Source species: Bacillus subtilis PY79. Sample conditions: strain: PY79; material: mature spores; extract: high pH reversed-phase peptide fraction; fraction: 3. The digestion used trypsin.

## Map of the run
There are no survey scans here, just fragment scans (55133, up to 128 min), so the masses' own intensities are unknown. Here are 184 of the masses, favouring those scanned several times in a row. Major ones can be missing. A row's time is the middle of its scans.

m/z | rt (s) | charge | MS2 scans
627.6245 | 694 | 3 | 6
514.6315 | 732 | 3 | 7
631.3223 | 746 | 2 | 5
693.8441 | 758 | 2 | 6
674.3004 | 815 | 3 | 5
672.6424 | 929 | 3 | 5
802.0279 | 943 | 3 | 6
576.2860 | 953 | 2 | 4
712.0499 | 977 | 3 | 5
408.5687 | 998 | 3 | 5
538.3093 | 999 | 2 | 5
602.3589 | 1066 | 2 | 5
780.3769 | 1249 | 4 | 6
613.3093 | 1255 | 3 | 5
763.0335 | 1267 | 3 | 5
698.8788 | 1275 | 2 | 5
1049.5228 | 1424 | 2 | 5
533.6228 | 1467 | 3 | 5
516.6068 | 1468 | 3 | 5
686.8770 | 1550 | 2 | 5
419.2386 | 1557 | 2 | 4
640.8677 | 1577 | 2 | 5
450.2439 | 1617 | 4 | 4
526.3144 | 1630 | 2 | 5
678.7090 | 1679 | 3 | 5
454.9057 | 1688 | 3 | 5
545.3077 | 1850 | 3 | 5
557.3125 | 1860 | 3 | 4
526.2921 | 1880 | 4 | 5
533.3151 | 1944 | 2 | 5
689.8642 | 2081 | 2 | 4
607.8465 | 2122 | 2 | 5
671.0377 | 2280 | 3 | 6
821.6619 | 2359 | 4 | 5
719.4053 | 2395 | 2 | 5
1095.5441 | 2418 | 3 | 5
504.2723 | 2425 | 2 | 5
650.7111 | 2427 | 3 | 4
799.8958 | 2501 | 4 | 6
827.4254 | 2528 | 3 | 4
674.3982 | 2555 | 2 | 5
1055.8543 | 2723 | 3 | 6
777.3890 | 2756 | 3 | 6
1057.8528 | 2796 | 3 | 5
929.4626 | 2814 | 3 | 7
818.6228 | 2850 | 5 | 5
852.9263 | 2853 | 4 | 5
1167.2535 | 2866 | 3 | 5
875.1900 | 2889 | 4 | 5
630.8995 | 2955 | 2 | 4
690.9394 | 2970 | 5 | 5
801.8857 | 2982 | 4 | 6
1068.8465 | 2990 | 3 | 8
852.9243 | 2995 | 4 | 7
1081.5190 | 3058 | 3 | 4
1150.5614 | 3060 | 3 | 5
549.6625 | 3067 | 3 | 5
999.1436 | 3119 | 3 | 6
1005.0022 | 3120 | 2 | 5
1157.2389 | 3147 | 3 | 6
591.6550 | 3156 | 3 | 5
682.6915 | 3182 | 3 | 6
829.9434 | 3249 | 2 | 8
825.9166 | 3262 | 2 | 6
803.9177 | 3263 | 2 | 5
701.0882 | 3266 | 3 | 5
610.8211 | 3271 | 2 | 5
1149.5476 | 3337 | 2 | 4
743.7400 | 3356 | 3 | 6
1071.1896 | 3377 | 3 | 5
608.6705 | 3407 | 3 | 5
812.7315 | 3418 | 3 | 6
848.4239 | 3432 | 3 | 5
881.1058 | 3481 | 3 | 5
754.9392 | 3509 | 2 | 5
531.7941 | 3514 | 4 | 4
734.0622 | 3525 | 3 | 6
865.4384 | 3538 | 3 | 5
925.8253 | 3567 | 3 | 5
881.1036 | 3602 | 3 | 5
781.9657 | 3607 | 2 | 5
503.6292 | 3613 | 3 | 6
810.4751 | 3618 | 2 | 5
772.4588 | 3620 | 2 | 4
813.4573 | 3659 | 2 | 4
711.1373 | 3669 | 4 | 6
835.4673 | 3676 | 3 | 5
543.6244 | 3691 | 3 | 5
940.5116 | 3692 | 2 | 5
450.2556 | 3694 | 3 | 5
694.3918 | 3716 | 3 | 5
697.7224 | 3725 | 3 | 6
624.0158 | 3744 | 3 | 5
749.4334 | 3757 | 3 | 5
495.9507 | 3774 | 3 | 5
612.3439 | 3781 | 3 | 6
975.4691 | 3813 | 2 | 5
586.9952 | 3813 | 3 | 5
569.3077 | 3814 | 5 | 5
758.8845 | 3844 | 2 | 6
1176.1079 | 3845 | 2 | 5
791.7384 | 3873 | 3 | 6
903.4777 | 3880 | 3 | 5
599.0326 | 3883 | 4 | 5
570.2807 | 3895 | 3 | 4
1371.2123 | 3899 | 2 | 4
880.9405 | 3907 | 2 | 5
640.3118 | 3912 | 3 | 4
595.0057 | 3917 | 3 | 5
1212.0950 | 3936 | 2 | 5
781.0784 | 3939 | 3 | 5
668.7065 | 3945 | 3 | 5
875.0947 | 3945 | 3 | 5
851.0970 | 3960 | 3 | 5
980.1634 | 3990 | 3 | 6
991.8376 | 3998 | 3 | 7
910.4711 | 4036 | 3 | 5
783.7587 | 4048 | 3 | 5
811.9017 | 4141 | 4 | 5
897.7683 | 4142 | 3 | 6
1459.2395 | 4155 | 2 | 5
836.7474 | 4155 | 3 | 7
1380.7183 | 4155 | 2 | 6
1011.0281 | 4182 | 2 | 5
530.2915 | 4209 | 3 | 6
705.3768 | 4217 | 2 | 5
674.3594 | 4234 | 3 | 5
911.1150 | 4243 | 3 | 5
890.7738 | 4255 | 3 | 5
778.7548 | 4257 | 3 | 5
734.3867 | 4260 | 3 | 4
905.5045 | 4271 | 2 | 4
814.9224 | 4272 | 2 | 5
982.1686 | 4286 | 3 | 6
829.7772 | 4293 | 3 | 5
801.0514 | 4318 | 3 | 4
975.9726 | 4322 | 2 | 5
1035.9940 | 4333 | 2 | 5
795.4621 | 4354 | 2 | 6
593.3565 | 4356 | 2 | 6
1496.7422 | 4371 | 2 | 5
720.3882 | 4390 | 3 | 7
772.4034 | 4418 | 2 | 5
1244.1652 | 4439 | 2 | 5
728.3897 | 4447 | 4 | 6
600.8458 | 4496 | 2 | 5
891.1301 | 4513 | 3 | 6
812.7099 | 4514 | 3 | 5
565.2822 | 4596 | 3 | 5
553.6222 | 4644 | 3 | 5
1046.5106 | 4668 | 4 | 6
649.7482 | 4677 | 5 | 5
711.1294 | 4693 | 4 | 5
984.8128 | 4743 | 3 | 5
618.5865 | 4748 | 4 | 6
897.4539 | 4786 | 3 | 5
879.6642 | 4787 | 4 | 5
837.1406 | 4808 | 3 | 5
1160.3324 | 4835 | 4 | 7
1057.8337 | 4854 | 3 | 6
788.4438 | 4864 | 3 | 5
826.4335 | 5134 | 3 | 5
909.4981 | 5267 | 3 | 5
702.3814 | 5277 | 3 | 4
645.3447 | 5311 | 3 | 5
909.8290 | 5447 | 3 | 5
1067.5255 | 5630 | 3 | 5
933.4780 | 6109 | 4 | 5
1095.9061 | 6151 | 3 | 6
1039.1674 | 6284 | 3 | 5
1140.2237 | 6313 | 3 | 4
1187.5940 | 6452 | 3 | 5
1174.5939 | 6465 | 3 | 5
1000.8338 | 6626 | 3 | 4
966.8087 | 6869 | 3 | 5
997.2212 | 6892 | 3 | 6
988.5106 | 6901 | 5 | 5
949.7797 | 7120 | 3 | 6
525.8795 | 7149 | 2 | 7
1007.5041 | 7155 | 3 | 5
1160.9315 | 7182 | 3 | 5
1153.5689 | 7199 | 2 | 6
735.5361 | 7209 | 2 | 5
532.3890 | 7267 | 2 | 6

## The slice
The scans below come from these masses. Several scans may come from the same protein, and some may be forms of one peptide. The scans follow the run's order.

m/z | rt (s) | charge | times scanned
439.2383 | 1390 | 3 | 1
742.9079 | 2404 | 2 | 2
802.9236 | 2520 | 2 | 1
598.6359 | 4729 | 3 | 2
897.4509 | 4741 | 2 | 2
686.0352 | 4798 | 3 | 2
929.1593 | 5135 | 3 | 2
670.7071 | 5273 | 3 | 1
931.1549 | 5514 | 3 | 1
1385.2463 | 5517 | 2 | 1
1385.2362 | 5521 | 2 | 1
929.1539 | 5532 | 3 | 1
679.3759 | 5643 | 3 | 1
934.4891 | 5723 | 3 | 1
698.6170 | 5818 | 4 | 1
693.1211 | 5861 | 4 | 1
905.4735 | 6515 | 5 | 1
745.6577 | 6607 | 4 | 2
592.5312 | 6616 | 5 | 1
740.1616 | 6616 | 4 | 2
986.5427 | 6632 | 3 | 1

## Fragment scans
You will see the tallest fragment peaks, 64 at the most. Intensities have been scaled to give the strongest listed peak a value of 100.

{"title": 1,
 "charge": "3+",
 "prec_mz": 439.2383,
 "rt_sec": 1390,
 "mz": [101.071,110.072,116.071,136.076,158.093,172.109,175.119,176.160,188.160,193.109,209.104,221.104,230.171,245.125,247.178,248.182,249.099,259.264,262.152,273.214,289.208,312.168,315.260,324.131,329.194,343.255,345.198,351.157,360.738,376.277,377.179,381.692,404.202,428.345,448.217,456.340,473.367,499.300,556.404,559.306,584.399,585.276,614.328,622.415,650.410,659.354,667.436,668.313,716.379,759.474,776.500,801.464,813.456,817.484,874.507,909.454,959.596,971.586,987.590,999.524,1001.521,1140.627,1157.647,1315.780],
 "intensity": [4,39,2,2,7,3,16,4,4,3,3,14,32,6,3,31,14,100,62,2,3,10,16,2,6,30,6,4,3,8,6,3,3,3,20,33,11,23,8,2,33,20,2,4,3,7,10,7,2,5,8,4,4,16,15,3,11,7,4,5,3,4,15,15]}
Marked peaks:
175.119  y1+
262.152  y2+
377.179  y3+
448.217  y4+
585.276  y5+
343.255  b1+
456.340  b2+
584.399  b3+
158.093  y1-NH3+
245.125  y2-NH3+
668.313  y6-CH4SO+
909.454  y8-CH4SO+
667.436  b4-CH4SO+
315.260  a1+
428.345  a2+
556.404  a3+
324.131  internal HAN(deam)
101.071  immonium Q
110.072  immonium H
230.171  intact tag
Plausible peptides:
#1 (tmt)-ILQM(ox)HAN(deam)SR	0.99

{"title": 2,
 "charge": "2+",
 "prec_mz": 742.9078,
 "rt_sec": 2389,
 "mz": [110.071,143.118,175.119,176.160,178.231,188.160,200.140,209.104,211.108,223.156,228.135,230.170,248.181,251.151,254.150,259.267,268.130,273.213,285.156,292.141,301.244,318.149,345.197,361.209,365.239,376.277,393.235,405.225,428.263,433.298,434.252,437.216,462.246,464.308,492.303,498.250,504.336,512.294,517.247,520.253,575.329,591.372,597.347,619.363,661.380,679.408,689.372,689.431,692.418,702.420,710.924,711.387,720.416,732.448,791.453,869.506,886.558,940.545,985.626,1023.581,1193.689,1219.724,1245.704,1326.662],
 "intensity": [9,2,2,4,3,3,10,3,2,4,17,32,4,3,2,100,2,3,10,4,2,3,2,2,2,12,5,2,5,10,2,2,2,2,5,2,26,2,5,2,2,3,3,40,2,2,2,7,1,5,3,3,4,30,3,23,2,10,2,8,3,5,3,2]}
Marked peaks:
376.277  y1+
433.298  y2+
504.336  y3+
619.363  y4+
732.448  y5+
869.506  y6+
940.545  y7+
228.135  b2+
285.156  b3+
1023.581  y8-CH4SO+
1193.689  y10-CH4SO+
211.108  b2-NH3+
268.130  b3-NH3+
689.372  b7-CH4SO+
200.140  a2+
209.104  internal AH
223.156  internal HI-CO
251.151  internal HI
318.149  internal GIM(ox)
437.216  internal AHID
110.071  immonium H
230.170  intact tag
Plausible peptides:
#1 NIGIM(ox)AHIDAGK(tmt)	0.99

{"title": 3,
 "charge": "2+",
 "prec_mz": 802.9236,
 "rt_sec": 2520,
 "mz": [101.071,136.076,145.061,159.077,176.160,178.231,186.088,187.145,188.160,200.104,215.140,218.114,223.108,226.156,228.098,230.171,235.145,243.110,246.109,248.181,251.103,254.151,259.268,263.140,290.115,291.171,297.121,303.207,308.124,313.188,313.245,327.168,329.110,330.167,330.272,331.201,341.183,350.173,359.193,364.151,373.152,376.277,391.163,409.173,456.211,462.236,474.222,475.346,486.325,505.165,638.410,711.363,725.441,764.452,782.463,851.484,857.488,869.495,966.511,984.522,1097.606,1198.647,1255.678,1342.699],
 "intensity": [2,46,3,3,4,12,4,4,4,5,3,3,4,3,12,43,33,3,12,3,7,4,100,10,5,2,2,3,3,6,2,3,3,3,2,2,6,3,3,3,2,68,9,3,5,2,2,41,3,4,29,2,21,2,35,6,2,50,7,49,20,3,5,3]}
Marked peaks:
376.277  y1+
475.346  y2+
638.410  y3+
725.441  y4+
782.463  y5+
869.495  y6+
984.522  y7+
1097.606  y8+
1198.647  y9+
1255.678  y10+
1342.699  y11+
263.140  b2+
350.173  b3+
764.452  y5-H2O+
851.484  y6-H2O+
966.511  y7-H2O+
235.145  a2+
145.061  internal SG
159.077  internal GT
187.145  internal TL-CO
215.140  internal TL
223.108  internal YS-CO
228.098  internal SGT-H2O
246.109  internal SGT
251.103  internal YS
290.115  internal YSG-H2O
308.124  internal YSG
330.167  internal TLD
359.193  internal SGTL
409.173  internal YSGT
136.076  immonium Y
230.171  intact tag
Plausible peptides:
#1 VYSGTLDSGSYVK(tmt)	0.99

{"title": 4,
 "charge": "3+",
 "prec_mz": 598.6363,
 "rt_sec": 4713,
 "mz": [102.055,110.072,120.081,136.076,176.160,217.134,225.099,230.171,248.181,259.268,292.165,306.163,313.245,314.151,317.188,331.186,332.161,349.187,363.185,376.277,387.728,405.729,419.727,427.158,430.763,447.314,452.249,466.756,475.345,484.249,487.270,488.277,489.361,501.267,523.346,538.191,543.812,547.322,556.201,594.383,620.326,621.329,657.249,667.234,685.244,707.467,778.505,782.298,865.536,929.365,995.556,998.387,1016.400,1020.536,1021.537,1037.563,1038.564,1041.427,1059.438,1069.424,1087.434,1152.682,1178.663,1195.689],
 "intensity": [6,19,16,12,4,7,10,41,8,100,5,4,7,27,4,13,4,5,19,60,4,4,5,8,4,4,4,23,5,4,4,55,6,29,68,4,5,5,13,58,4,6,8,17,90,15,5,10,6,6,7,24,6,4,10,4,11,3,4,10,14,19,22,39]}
Marked peaks:
376.277  y1+
523.346  y2+
594.383  y3+
707.467  y4+
778.505  y5+
865.536  y6+
225.099  b2+
427.158  b4+
556.201  b5+
685.244  b6+
782.298  b7+
929.365  b8+
1016.400  b9+
1087.434  b10+
538.191  b5-H2O+
667.234  b6-H2O+
998.387  b9-H2O+
1069.424  b10-H2O+
657.249  a6+
1059.438  a10+
314.151  internal PFS-H2O
332.161  internal PFS
102.055  immonium E
110.072  immonium H
120.081  immonium F
230.171  intact tag
Plausible peptides:
#1 HSSDEEPFSALAFK(tmt)	0.99

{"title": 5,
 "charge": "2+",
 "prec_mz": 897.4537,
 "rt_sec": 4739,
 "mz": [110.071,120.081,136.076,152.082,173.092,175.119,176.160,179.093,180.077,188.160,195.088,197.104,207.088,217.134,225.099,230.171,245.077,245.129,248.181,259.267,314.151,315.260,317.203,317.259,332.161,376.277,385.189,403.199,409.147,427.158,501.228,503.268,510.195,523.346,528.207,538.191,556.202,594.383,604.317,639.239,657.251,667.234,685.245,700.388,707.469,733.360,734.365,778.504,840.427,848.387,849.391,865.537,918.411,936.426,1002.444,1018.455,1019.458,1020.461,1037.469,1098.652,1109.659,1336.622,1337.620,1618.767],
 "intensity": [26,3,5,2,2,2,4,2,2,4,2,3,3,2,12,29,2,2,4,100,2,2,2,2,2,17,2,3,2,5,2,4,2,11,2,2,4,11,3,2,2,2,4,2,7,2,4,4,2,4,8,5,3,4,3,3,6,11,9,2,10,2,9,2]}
Same neutral mass as scan 4, in a different charge state and at about the same time. The peaks in common include that scan's b5+, b6+, y1+, y2+, y3+, y4+, y5+ and y6+.
Marked peaks:
376.277  y1+
523.346  y2+
594.383  y3+
707.469  y4+
778.504  y5+
865.537  y6+
1109.659  y8+
225.099  b2+
427.158  b4+
556.202  b5+
685.245  b6+
207.088  b2-H2O+
409.147  b4-H2O+
538.191  b5-H2O+
667.234  b6-H2O+
197.104  a2+
528.207  a5+
657.251  a6+
314.151  internal PFS-H2O
332.161  internal PFS
403.199  internal PFSA
110.071  immonium H
120.081  immonium F
230.171  intact tag
Plausible peptides:
#1 HSSDEEPFSALAFK(tmt)	0.99

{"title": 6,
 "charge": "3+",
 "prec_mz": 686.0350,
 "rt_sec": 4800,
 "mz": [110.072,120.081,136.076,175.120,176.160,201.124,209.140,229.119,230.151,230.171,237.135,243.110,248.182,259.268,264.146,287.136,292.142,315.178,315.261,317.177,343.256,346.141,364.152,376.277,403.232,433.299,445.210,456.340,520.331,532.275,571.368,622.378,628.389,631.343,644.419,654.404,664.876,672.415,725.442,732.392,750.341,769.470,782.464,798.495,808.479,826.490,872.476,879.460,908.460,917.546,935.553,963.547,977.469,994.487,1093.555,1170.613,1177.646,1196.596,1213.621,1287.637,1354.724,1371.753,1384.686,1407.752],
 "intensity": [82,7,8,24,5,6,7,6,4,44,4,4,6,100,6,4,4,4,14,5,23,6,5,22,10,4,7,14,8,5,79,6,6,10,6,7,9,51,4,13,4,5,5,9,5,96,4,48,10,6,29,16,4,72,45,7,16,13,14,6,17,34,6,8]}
Marked peaks:
175.120  y1+
403.232  y3+
532.275  y4+
631.343  y5+
732.392  y6+
879.460  y7+
994.487  y8+
1093.555  y9+
1287.637  y11+
1384.686  y12+
343.256  b1+
456.340  b2+
571.368  b3+
672.415  b4+
769.470  b5+
826.490  b6+
963.547  b7+
1177.646  b9+
287.136  y2-NH3+
977.469  y8-NH3+
654.404  b4-H2O+
808.479  b6-H2O+
1407.752  b11-H2O+
315.261  a1+
644.419  a4+
798.495  a6+
935.553  a7+
201.124  internal TV
209.140  internal HV-CO
229.119  internal ID
237.135  internal HV
292.142  internal PGH
346.141  internal DFT-H2O
364.152  internal DFT
110.072  immonium H
120.081  immonium F
230.171  intact tag
Plausible peptides:
#1 (tmt)-IIDTPGHVDFTVEVER	0.99

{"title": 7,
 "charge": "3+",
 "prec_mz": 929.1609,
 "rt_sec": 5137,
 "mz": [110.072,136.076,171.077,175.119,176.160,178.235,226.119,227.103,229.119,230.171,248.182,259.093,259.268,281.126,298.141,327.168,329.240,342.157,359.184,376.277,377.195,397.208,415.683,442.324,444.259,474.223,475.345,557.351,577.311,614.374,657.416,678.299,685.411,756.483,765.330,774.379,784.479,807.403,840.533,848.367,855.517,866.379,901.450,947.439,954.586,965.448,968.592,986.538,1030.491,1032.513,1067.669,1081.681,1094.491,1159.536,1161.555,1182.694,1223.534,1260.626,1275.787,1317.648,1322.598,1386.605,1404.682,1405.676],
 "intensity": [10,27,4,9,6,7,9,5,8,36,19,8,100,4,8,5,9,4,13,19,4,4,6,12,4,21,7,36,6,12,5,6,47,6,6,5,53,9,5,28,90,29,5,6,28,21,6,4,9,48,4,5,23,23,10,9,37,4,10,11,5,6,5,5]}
Marked peaks:
175.119  y1+
377.195  y2+
577.311  y4+
807.403  y6+
1032.513  y8+
1161.555  y9+
1260.626  y10+
1317.648  y11+
1404.682  y12+
329.240  b1+
442.324  b2+
557.351  b3+
614.374  b4+
685.411  b5+
784.479  b6+
855.517  b7+
954.586  b8+
1067.669  b9+
1182.694  b10+
359.184  y2-H2O+
657.416  a5+
756.483  a6+
226.119  internal PQ
227.103  internal EP
229.119  internal LD
327.168  internal PQT
230.171  intact tag
1405.676  y12+ isotope
Plausible peptides:
#1 (tmt)-VLDGAVAVLDAQSGVEPQTETVW(ox)R	0.90

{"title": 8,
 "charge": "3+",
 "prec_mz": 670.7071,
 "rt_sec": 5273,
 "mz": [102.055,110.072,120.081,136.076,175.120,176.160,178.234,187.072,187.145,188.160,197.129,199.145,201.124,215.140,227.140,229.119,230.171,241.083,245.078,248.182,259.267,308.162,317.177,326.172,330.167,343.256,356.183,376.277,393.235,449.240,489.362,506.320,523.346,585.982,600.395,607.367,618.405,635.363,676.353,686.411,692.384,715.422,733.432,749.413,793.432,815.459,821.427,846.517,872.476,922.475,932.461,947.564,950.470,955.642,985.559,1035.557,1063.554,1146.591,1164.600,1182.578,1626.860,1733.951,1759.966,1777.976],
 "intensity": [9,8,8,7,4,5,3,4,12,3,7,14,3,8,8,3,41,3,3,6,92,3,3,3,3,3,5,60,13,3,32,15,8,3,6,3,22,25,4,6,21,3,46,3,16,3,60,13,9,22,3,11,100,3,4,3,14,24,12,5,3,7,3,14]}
Marked peaks:
376.277  y1+
489.362  y2+
618.405  y3+
733.432  y4+
846.517  y5+
947.564  y6+
393.235  b1+
506.320  b2+
635.363  b3+
692.384  b4+
821.427  b5+
950.470  b6+
1063.554  b7+
1164.600  b8+
600.395  y3-H2O+
715.422  y4-H2O+
932.461  b6-H2O+
1146.591  b8-H2O+
607.367  a3+
793.432  a5+
922.475  a6+
1035.557  a7+
187.072  internal EG
187.145  internal IT-CO
197.129  internal IT-H2O
201.124  internal ID-CO
215.140  internal IT
229.119  internal ID
245.078  internal DE
330.167  internal TID
102.055  immonium E
136.076  immonium Y
230.171  intact tag
Plausible peptides:
#1 (tmt)-YLEGEEITIDELK(tmt)	0.99

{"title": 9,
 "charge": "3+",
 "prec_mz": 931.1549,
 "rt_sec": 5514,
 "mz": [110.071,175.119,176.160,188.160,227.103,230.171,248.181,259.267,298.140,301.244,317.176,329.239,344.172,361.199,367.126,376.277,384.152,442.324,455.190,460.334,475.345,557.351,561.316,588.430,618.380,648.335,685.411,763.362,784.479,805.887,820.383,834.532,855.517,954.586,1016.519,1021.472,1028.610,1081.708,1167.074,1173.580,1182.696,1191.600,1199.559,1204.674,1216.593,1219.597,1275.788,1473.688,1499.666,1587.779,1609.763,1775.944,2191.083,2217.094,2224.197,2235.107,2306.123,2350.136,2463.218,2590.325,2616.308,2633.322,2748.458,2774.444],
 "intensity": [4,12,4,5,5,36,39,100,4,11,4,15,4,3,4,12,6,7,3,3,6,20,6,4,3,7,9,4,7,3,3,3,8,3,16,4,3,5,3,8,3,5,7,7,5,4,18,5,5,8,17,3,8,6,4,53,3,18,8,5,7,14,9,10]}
Against scan 7, the neutral mass is about 5.98 Da heavier. Shared peaks include scan 7's b1+, b2+, b3+, b5+, b6+, b7+, b8+ and y1+.
Marked peaks:
175.119  y1+
361.199  y2+
561.316  y4+
1016.519  y8+
1587.779  y14+
2235.107  y21+
2350.136  y22+
2463.218  y23+
329.239  b1+
442.324  b2+
557.351  b3+
685.411  b5+
784.479  b6+
855.517  b7+
954.586  b8+
1204.674  b10+
1775.944  b16+
344.172  y2-NH3+
2217.094  y21-H2O+
301.244  a1+
230.171  intact tag
Plausible peptides:
#1 (tmt)-VLDGAVAVLDAQSGVEPQTETVWR with a sodium ion in place of a proton (+21.982 Da); the site is not settled	0.90

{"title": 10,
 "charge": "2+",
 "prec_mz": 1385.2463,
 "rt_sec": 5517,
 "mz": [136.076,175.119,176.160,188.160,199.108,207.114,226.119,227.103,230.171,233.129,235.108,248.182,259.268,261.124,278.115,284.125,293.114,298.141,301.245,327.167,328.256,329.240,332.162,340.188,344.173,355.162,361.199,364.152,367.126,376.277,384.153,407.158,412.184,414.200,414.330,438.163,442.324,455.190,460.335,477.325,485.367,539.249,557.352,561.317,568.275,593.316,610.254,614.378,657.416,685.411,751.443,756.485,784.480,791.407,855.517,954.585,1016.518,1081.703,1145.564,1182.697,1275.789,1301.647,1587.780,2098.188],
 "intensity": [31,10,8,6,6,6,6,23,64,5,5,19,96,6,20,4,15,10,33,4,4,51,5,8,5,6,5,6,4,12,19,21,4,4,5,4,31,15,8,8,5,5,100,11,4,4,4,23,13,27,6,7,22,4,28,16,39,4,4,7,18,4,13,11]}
Compared with scan 7, this peptide measures about 15.98 Da lighter. Shared peaks include that scan's b3+, b4+, b5+, b6+, b7+, b8+, b10+ and y1+. Moved by the same mass: that scan's y4+ to 561.317, y6+ to 791.407, y8+ to 1016.518, y9+ to 1145.564, y11+ to 1301.647.
Marked peaks:
175.119  y1+
361.199  y2+
561.317  y4+
791.407  y6+
1016.518  y8+
1145.564  y9+
1301.647  y11+
1587.780  y14+
329.240  b1+
442.324  b2+
557.352  b3+
614.378  b4+
685.411  b5+
784.480  b6+
855.517  b7+
954.585  b8+
1182.697  b10+
344.173  y2-NH3+
301.245  a1+
414.330  a2+
657.416  a5+
756.485  a6+
199.108  internal EP-CO
226.119  internal PQ
227.103  internal EP
327.167  internal PQT
355.162  internal EPQ
230.171  intact tag
Plausible peptides:
#1 (tmt)-VLDGAVAVLDAQSGVEPQTETVWR	0.90

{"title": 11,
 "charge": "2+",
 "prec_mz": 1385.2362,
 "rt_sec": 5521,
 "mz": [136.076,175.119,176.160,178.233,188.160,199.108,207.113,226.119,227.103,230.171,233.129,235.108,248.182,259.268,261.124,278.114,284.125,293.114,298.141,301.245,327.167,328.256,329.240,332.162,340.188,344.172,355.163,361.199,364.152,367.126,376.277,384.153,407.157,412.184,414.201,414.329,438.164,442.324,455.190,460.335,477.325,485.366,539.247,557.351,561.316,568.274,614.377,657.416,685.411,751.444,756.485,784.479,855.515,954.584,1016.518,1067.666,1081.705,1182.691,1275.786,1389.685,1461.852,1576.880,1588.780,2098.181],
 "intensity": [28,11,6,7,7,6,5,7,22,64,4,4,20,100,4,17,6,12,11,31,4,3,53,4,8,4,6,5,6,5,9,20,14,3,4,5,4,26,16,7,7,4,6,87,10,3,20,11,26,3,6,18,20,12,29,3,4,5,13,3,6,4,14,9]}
The same precursor as scan 10 and at about the same time. Recurring here: that scan's b6+, b7+, b8+, b10+, y1+, y2+, y4+ and y8+.
Marked peaks:
175.119  y1+
361.199  y2+
561.316  y4+
1016.518  y8+
329.240  b1+
442.324  b2+
557.351  b3+
614.377  b4+
685.411  b5+
784.479  b6+
855.515  b7+
954.584  b8+
1067.666  b9+
1182.691  b10+
344.172  y2-NH3+
301.245  a1+
414.329  a2+
657.416  a5+
756.485  a6+
199.108  internal EP-CO
226.119  internal PQ
227.103  internal EP
327.167  internal PQT
355.163  internal EPQ
230.171  intact tag
Plausible peptides:
#1 (tmt)-VLDGAVAVLDAQSGVEPQTETVWR	0.99

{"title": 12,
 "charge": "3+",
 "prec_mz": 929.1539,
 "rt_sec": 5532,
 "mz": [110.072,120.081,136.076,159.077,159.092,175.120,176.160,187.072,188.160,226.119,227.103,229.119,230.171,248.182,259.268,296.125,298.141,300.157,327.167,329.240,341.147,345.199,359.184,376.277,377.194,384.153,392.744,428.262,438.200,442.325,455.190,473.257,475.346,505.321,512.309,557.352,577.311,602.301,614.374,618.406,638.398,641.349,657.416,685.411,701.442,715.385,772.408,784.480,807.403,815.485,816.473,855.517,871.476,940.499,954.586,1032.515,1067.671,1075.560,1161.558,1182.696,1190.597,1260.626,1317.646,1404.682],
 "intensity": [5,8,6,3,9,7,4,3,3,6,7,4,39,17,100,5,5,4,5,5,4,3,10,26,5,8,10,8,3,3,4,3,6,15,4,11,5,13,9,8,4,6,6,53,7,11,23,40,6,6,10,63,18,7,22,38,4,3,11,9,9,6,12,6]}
Same precursor as scan 7, but 7 min later. Shared peaks include scan 7's y2+, y4+, y6+, y8+, y9+, y10+, y11+ and y12+.
Marked peaks:
175.120  y1+
377.194  y2+
577.311  y4+
807.403  y6+
1032.515  y8+
1161.558  y9+
1260.626  y10+
1317.646  y11+
1404.682  y12+
329.240  b1+
442.325  b2+
557.352  b3+
614.374  b4+
685.411  b5+
784.480  b6+
855.517  b7+
954.586  b8+
1067.671  b9+
1182.696  b10+
359.184  y2-H2O+
657.416  a5+
159.077  internal DA-CO
187.072  internal DA
226.119  internal PQ
227.103  internal EP
229.119  internal LD
300.157  internal LDA
327.167  internal PQT
159.092  immonium W
230.171  intact tag
Plausible peptides:
#1 (tmt)-VLDGAVAVLDAQSGVEPQTETVW(ox)R	0.90

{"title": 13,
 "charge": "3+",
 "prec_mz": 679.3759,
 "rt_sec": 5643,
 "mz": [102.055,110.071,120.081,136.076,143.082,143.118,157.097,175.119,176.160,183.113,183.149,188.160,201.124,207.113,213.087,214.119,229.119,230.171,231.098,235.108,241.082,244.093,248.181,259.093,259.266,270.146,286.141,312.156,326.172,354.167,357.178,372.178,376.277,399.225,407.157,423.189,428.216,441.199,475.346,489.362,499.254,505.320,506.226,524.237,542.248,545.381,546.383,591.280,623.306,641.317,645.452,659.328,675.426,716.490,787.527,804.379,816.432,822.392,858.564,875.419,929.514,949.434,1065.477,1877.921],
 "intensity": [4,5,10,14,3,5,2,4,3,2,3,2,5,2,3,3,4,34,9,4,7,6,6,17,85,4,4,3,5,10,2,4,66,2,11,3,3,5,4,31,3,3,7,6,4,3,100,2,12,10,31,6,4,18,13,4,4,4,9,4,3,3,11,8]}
Marked peaks:
376.277  y1+
489.362  y2+
546.383  y3+
645.452  y4+
716.490  y5+
787.527  y6+
858.564  y7+
259.093  b2+
372.178  b3+
659.328  b6+
822.392  b7+
1065.477  b10+
241.082  b2-H2O+
354.167  b3-H2O+
441.199  b4-H2O+
542.248  b5-H2O+
641.317  b6-H2O+
804.379  b7-H2O+
875.419  b8-H2O+
102.055  a1+
231.098  a2+
143.082  internal AA
157.097  internal VG
183.113  internal IS-H2O
201.124  internal IS
207.113  internal YA-CO
214.119  internal AAA
229.119  internal DI
235.108  internal YA
244.093  internal AGD
286.141  internal GDI
357.178  internal AGDI
407.157  internal YAGD
136.076  immonium Y
230.171  intact tag
Plausible peptides:
#1 EEISTVYAGDIAAAVGLK(tmt)	0.99

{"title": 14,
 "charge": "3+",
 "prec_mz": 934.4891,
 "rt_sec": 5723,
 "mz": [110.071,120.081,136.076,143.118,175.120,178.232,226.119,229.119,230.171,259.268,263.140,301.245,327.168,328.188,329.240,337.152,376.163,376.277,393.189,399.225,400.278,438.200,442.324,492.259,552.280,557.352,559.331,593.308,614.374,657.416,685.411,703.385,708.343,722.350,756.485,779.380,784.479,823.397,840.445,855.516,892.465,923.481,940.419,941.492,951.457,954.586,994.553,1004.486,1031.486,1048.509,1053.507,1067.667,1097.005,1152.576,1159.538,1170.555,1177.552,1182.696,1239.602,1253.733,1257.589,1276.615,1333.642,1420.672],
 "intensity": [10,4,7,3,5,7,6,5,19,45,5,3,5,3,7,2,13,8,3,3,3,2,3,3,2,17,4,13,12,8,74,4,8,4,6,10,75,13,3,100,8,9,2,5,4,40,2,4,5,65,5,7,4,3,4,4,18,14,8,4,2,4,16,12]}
Against scan 10, this peptide measures about 31.97 Da heavier. The peaks in common include that scan's b3+, b4+, b5+, b6+, b7+, b8+, b10+ and y1+. Moved by the same mass: that scan's y8+ to 1048.509, y9+ to 1177.552, y11+ to 1333.642.
Marked peaks:
175.120  y1+
393.189  y2+
492.259  y3+
593.308  y4+
722.350  y5+
823.397  y6+
951.457  y7+
1048.509  y8+
1177.552  y9+
1276.615  y10+
1333.642  y11+
1420.672  y12+
329.240  b1+
442.324  b2+
557.352  b3+
614.374  b4+
685.411  b5+
784.479  b6+
855.516  b7+
954.586  b8+
1067.667  b9+
1182.696  b10+
1253.733  b11+
376.163  y2-NH3+
1031.486  y8-NH3+
1159.538  y9-H2O+
301.245  a1+
657.416  a5+
756.485  a6+
226.119  internal PQ
229.119  internal LD
327.168  internal PQT
328.188  internal VLD
399.225  internal AVLD
230.171  intact tag
Plausible peptides:
#1 (tmt)-VLDGAVAVLDAQSGVEPQTETVW(diox)R	0.90

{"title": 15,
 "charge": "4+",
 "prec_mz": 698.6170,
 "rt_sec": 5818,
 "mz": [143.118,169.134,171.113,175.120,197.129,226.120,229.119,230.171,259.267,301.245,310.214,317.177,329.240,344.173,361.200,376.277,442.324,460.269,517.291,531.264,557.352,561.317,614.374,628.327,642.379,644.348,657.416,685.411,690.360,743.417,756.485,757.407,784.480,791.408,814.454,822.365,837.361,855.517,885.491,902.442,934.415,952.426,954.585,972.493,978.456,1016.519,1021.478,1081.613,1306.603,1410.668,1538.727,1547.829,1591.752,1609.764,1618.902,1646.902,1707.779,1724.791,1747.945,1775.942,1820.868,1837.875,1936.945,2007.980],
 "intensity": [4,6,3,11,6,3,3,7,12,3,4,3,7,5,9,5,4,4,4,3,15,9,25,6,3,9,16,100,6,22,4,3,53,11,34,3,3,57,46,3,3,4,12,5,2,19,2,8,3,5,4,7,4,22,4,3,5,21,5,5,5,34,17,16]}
Marked peaks: no assignments
Plausible peptides: unknown

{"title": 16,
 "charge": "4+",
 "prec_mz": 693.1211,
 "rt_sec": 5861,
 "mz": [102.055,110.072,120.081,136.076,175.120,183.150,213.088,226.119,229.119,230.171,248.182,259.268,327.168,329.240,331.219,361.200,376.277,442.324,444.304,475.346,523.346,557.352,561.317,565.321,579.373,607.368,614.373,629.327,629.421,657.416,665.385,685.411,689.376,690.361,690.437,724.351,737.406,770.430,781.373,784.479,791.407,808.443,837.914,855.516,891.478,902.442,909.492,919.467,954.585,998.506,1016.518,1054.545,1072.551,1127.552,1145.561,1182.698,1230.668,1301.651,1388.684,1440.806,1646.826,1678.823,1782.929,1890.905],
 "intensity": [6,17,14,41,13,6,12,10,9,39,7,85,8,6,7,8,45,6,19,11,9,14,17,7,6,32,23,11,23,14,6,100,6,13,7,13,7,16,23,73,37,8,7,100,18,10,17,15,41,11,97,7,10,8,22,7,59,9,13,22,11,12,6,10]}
The same neutral mass as scan 11, at another charge, but 6 min later. Shared peaks include scan 11's b6+, b7+, b8+, b10+, y1+, y2+, y4+ and y8+.
Marked peaks:
175.120  y1+
361.200  y2+
561.317  y4+
690.361  y5+
791.407  y6+
919.467  y7+
1016.518  y8+
1145.561  y9+
1301.651  y11+
1388.684  y12+
329.240  b1+
442.324  b2+
557.352  b3+
614.373  b4+
685.411  b5+
784.479  b6+
855.516  b7+
954.585  b8+
1182.698  b10+
902.442  y7-NH3+
998.506  y8-H2O+
1127.552  y9-H2O+
657.416  a5+
226.119  internal PQ
229.119  internal LD
327.168  internal PQT
102.055  immonium E
230.171  intact tag
Plausible peptides:
#1 (tmt)-VLDGAVAVLDAQSGVEPQTETVWR	0.99

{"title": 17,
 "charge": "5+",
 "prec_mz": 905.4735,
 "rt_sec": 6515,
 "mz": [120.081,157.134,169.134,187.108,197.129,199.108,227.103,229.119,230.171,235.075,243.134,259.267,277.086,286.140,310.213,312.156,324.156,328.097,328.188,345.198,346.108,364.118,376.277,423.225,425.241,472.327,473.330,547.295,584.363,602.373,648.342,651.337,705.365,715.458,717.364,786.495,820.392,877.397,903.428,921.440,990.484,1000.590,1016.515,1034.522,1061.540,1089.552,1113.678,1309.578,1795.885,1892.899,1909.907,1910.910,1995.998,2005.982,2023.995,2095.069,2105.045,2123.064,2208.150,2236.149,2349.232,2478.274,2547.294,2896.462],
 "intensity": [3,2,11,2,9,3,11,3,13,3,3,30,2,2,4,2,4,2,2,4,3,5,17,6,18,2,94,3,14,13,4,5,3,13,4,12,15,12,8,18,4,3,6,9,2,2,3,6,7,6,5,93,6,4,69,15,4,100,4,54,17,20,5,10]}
Marked peaks:
376.277  y1+
473.330  y2+
602.373  y3+
715.458  y4+
786.495  y5+
1000.590  y7+
1113.678  y8+
345.198  b1+
547.295  b3+
648.342  b4+
705.365  b5+
820.392  b6+
921.440  b7+
1034.522  b8+
1309.578  b10+
1795.885  b12+
1910.910  b13+
2023.995  b14+
2123.064  b15+
2236.149  b16+
2349.232  b17+
2478.274  b18+
584.363  y3-H2O+
903.428  b7-H2O+
1016.515  b8-H2O+
1892.899  b13-H2O+
2005.982  b14-H2O+
2105.045  b15-H2O+
2547.294  b19-H2O+
1995.998  a14+
2095.069  a15+
2208.150  a16+
169.134  internal PV-CO
197.129  internal PV
199.108  internal PE-CO
227.103  internal PE
229.119  internal DL
235.075  internal SM(ox)
243.134  internal LE
277.086  internal M(ox)E
286.140  internal DVA
310.213  internal PVI
324.156  internal PEP
328.188  internal DLV
346.108  internal ESM(ox)-H2O
364.118  internal ESM(ox)
423.225  internal PEPV
425.241  internal PVID
651.337  internal PEPVID
717.364  internal DEK(tmt)D
120.081  immonium F
230.171  intact tag
Plausible peptides:
#1 (tmt)-DTTTGDTLC(cam)DEK(tmt)DLVILESM(ox)EFPEPVIDVAIEPK(tmt)	0.99

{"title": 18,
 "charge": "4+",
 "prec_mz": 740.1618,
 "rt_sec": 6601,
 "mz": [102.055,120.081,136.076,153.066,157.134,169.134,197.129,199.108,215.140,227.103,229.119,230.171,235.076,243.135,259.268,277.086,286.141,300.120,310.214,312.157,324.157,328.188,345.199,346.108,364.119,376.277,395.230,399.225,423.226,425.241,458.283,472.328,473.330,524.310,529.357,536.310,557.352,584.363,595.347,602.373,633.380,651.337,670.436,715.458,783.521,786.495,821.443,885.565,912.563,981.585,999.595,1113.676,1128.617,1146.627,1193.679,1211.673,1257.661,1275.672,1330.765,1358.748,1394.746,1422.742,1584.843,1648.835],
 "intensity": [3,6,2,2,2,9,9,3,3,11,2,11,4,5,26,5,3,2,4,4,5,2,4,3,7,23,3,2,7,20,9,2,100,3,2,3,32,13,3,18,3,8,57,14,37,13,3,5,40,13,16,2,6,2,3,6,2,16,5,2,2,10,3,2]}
Compared with scan 17, this peptide measures about 1565.71 Da lighter. The peaks in common include that scan's b1+, y1+, y2+, y3+, y4+, y5+ and y8+. Shifted by that mass: scan 17's b14+ to 458.283 (b2+ here), b15+ to 557.352 (b3+ here), b16+ to 670.436 (b4+ here), b17+ to 783.521 (b5+ here), b18+ to 912.563 (b6+ here).
Marked peaks:
376.277  y1+
473.330  y2+
602.373  y3+
715.458  y4+
786.495  y5+
885.565  y6+
1113.676  y8+
345.199  b1+
458.283  b2+
557.352  b3+
670.436  b4+
783.521  b5+
912.563  b6+
999.595  b7+
1146.627  b8+
1275.672  b9+
1422.742  b10+
1648.835  b12+
584.363  y3-H2O+
981.585  b7-H2O+
1128.617  b8-H2O+
1211.673  b9-CH4SO+
1257.661  b9-H2O+
1358.748  b10-CH4SO+
1584.843  b12-CH4SO+
529.357  a3+
1394.746  a10+
169.134  internal PV-CO
197.129  internal PV
199.108  internal PE-CO
215.140  internal LE-CO
227.103  internal PE
229.119  internal ID
235.076  internal SM(ox)
243.135  internal LE
277.086  internal M(ox)E
286.141  internal DVA
310.214  internal PVI
324.157  internal PEP
328.188  internal VID
346.108  internal ESM(ox)-H2O
364.119  internal ESM(ox)
399.225  internal IDVA
423.226  internal PEPV
425.241  internal PVID
524.310  internal PVIDV
536.310  internal PEPVI
595.347  internal PVIDVA
651.337  internal PEPVID
102.055  immonium E
120.081  immonium F
230.171  intact tag
Plausible peptides:
#1 (tmt)-DLVILESM(ox)EFPEPVIDVAIEPK(tmt)	0.99

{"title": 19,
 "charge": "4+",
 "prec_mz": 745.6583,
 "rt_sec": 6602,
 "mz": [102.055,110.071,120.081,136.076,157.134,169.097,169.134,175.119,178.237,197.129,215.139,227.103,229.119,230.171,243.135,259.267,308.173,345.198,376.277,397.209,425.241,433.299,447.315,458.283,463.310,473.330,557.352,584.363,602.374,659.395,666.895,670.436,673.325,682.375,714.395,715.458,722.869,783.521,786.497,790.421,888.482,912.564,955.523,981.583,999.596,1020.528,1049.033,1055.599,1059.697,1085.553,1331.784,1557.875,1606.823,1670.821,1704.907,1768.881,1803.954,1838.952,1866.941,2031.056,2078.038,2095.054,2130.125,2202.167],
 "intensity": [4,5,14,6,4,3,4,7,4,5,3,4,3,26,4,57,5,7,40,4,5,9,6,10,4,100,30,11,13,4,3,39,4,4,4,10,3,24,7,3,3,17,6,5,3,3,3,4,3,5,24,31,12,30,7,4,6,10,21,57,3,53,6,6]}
Against scan 18, this peptide measures about 21.99 Da heavier. The peaks in common include scan 18's b5+, b6+, b7+, y1+, y2+, y3+, y4+ and y5+. Moved by the same mass: scan 18's b12+ to 1670.821.
Marked peaks:
376.277  y1+
473.330  y2+
602.374  y3+
715.458  y4+
786.497  y5+
1557.875  y12+
345.198  b1+
458.283  b2+
557.352  b3+
670.436  b4+
783.521  b5+
912.564  b6+
999.596  b7+
1670.821  b12+
1866.941  b14+
2095.054  b16+
584.363  y3-H2O+
981.583  b7-H2O+
1606.823  b12-CH4SO+
2031.056  b16-CH4SO+
2130.125  b17-CH4SO+
1838.952  a14+
169.134  internal PV-CO
197.129  internal PV
215.139  internal LE-CO
227.103  internal EP
229.119  internal ID
243.135  internal LE
425.241  internal PVID
102.055  immonium E
120.081  immonium F
230.171  intact tag
Plausible peptides:
#1 (tmt)-DLVILESM(ox)EFPEPVIDVAIEPK(tmt) plus a sodium ion in place of a proton (+21.982 Da), site not determined	0.90

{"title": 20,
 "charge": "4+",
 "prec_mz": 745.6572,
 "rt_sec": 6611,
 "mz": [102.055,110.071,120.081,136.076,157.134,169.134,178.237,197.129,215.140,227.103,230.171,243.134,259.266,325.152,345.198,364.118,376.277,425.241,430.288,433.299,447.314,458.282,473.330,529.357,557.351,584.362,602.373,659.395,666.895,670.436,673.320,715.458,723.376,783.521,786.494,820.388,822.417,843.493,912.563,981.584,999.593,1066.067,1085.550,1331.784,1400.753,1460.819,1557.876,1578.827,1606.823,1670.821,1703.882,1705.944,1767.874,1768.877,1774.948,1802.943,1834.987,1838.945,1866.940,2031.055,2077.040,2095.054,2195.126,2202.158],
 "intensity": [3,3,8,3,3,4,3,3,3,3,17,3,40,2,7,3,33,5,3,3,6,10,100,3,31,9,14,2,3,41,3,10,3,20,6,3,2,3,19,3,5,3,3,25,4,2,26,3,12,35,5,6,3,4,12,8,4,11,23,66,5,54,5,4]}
Same precursor as scan 19 and at about the same time. Shared peaks include scan 19's b14+, b16+, y1+, y2+, y3+, y4+, y5+ and y12+.
Marked peaks:
376.277  y1+
473.330  y2+
602.373  y3+
715.458  y4+
786.494  y5+
1460.819  y11+
1557.876  y12+
345.198  b1+
458.282  b2+
557.351  b3+
670.436  b4+
783.521  b5+
912.563  b6+
999.593  b7+
1670.821  b12+
1767.874  b13+
1866.940  b14+
2095.054  b16+
584.362  y3-H2O+
981.584  b7-H2O+
1606.823  b12-CH4SO+
1703.882  b13-CH4SO+
1802.943  b14-CH4SO+
2031.055  b16-CH4SO+
2077.040  b16-H2O+
430.288  a2+
529.357  a3+
1838.945  a14+
169.134  internal PV-CO
197.129  internal PV
215.140  internal LE-CO
227.103  internal EP
243.134  internal LE
364.118  internal ESM(ox)
425.241  internal PVID
673.320  internal PE(na)PVID
102.055  immonium E
120.081  immonium F
230.171  intact tag
1768.877  b13+ isotope
Plausible peptides:
#1 (tmt)-DLVILESM(ox)EFPEPVIDVAIEPK(tmt) and a sodium ion in place of a proton (+21.982 Da), position not fixed by the fragments	0.90

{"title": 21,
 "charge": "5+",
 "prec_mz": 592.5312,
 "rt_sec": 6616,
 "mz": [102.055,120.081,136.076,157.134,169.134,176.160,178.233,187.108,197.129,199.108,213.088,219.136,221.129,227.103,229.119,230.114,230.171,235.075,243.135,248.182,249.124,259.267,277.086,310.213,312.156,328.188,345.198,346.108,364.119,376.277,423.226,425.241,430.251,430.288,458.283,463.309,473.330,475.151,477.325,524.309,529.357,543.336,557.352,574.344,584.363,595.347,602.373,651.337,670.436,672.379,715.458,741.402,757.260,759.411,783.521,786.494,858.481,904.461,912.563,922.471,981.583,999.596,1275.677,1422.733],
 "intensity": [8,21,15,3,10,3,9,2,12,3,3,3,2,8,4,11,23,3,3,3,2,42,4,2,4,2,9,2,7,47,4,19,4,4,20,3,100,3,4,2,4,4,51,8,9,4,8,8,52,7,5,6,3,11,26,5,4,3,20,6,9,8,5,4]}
Marked peaks:
376.277  y1+
473.330  y2+
602.373  y3+
715.458  y4+
786.494  y5+
345.198  b1+
458.283  b2+
557.352  b3+
670.436  b4+
783.521  b5+
912.563  b6+
999.596  b7+
1275.677  b9+
1422.733  b10+
584.363  y3-H2O+
981.583  b7-H2O+
430.288  a2+
529.357  a3+
169.134  internal PV-CO
197.129  internal PV
199.108  internal PE-CO
227.103  internal PE
229.119  internal ID
235.075  internal SM(ox)
243.135  internal LE
277.086  internal M(ox)E
310.213  internal PVI
328.188  internal VID
346.108  internal ESM(ox)-H2O
364.119  internal ESM(ox)
423.226  internal PEPV
425.241  internal PVID
524.309  internal PVIDV
595.347  internal PVIDVA
651.337  internal PEPVID
102.055  immonium E
120.081  immonium F
230.171  intact tag
Plausible peptides:
#1 (tmt)-DLVILESM(ox)EFPEPVIDVAIEPK(tmt) isolated at M+1	0.99

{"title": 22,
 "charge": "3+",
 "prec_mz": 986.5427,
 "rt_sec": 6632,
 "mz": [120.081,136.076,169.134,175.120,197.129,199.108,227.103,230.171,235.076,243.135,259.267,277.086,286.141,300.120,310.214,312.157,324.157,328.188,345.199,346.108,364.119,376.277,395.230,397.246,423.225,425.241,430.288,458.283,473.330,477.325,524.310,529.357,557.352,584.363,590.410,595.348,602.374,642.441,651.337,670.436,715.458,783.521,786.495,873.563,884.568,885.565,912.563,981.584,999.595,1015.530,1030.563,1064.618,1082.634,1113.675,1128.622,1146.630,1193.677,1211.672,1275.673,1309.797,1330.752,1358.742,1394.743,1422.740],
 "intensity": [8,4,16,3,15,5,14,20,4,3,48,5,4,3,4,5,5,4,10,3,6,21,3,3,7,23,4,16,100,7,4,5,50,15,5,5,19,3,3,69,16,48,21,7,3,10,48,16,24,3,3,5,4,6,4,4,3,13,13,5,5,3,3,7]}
Same neutral mass as scan 18, in a different charge state. Shared peaks include that scan's b10+, y1+, y2+, y3+, y4+, y5+, y6+ and y8+.
Marked peaks:
376.277  y1+
473.330  y2+
602.374  y3+
715.458  y4+
786.495  y5+
885.565  y6+
1113.675  y8+
1309.797  y10+
345.199  b1+
458.283  b2+
557.352  b3+
670.436  b4+
783.521  b5+
912.563  b6+
999.595  b7+
1146.630  b8+
1275.673  b9+
1422.740  b10+
584.363  y3-H2O+
981.584  b7-H2O+
1082.634  b8-CH4SO+
1128.622  b8-H2O+
1211.672  b9-CH4SO+
1358.742  b10-CH4SO+
430.288  a2+
529.357  a3+
642.441  a4+
884.568  a6+
1394.743  a10+
169.134  internal PV-CO
197.129  internal PV
199.108  internal PE-CO
227.103  internal PE
235.076  internal SM(ox)
243.135  internal LE
277.086  internal M(ox)E
286.141  internal DVA
310.214  internal PVI
324.157  internal PEP
328.188  internal VID
346.108  internal ESM(ox)-H2O
364.119  internal ESM(ox)
423.225  internal PEPV
425.241  internal PVID
524.310  internal PVIDV
595.348  internal PVIDVA
651.337  internal PEPVID
120.081  immonium F
230.171  intact tag
Plausible peptides:
#1 (tmt)-DLVILESM(ox)EFPEPVIDVAIEPK(tmt)	0.99

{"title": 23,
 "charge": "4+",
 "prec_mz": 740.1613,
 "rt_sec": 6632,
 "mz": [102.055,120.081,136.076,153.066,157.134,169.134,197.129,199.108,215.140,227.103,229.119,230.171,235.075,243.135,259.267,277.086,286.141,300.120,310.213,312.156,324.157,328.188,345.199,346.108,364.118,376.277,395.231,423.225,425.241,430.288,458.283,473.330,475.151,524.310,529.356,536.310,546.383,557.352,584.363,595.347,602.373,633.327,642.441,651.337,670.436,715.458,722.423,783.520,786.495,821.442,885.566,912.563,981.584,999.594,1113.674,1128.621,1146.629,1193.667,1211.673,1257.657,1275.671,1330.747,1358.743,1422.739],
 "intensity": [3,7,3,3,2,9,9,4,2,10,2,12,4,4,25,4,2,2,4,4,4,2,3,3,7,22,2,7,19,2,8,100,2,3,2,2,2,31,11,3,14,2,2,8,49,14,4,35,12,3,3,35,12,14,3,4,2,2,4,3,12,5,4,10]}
Same precursor as scan 18. Shared peaks include scan 18's b10+, y1+, y2+, y3+, y4+, y5+, y6+ and y8+.
Marked peaks:
376.277  y1+
473.330  y2+
602.373  y3+
715.458  y4+
786.495  y5+
885.566  y6+
1113.674  y8+
345.199  b1+
458.283  b2+
557.352  b3+
670.436  b4+
783.520  b5+
912.563  b6+
999.594  b7+
1146.629  b8+
1275.671  b9+
1422.739  b10+
584.363  y3-H2O+
981.584  b7-H2O+
1128.621  b8-H2O+
1211.673  b9-CH4SO+
1257.657  b9-H2O+
1358.743  b10-CH4SO+
430.288  a2+
529.356  a3+
642.441  a4+
169.134  internal PV-CO
197.129  internal PV
199.108  internal PE-CO
215.140  internal LE-CO
227.103  internal PE
229.119  internal ID
235.075  internal SM(ox)
243.135  internal LE
277.086  internal M(ox)E
286.141  internal DVA
310.213  internal PVI
324.157  internal PEP
328.188  internal VID
346.108  internal ESM(ox)-H2O
364.118  internal ESM(ox)
423.225  internal PEPV
425.241  internal PVID
524.310  internal PVIDV
536.310  internal PEPVI
595.347  internal PVIDVA
651.337  internal PEPVID
102.055  immonium E
120.081  immonium F
230.171  intact tag
Plausible peptides:
#1 (tmt)-DLVILESM(ox)EFPEPVIDVAIEPK(tmt)	0.99

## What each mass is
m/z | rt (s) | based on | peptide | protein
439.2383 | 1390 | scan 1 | (tmt)-ILQM(ox)HAN(deam)SR | fusA
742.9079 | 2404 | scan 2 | NIGIM(ox)AHIDAGK(tmt) | fusA
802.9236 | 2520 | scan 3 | VYSGTLDSGSYVK(tmt) | fusA
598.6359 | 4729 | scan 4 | HSSDEEPFSALAFK(tmt) | fusA
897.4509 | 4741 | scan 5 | HSSDEEPFSALAFK(tmt) | fusA
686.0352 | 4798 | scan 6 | (tmt)-IIDTPGHVDFTVEVER | fusA
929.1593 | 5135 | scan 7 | (tmt)-VLDGAVAVLDAQSGVEPQTETVW(ox)R | fusA
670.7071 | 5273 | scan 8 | (tmt)-YLEGEEITIDELK(tmt) | fusA
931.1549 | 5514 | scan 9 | (tmt)-VLDGAVAVLDAQSGVEPQTETVWR and a sodium ion in place of a proton (+21.982 Da), position not fixed by the fragments | fusA
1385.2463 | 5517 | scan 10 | (tmt)-VLDGAVAVLDAQSGVEPQTETVWR | fusA
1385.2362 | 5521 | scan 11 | (tmt)-VLDGAVAVLDAQSGVEPQTETVWR | fusA
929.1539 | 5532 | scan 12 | (tmt)-VLDGAVAVLDAQSGVEPQTETVW(ox)R | fusA
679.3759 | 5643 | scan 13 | EEISTVYAGDIAAAVGLK(tmt) | fusA
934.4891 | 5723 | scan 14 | (tmt)-VLDGAVAVLDAQSGVEPQTETVW(diox)R | fusA
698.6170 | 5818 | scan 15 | unknown | -
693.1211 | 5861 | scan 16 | (tmt)-VLDGAVAVLDAQSGVEPQTETVWR | fusA
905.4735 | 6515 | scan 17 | (tmt)-DTTTGDTLC(cam)DEK(tmt)DLVILESM(ox)EFPEPVIDVAIEPK(tmt) | fusA
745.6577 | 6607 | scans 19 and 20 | (tmt)-DLVILESM(ox)EFPEPVIDVAIEPK(tmt) + a sodium ion in place of a proton (+21.982 Da) (site open) | fusA
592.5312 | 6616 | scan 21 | (tmt)-DLVILESM(ox)EFPEPVIDVAIEPK(tmt) isolated at M+1 | fusA
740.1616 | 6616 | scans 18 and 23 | (tmt)-DLVILESM(ox)EFPEPVIDVAIEPK(tmt) | fusA
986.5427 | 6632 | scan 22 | (tmt)-DLVILESM(ox)EFPEPVIDVAIEPK(tmt) | fusA

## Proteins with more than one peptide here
- Scans 1, 2, 3, 4, 5, 6, 7, 8, 9, 10, 11, 12, 13, 14, 16, 17, 18, 19, 20, 21, 22 and 23: 10 peptides of Elongation factor G (fusA, P80868). These scans cover residues 12-23, 79-94, 98-121, 229-241, 301-314, 329-341 and 354-414 of its 692 residues.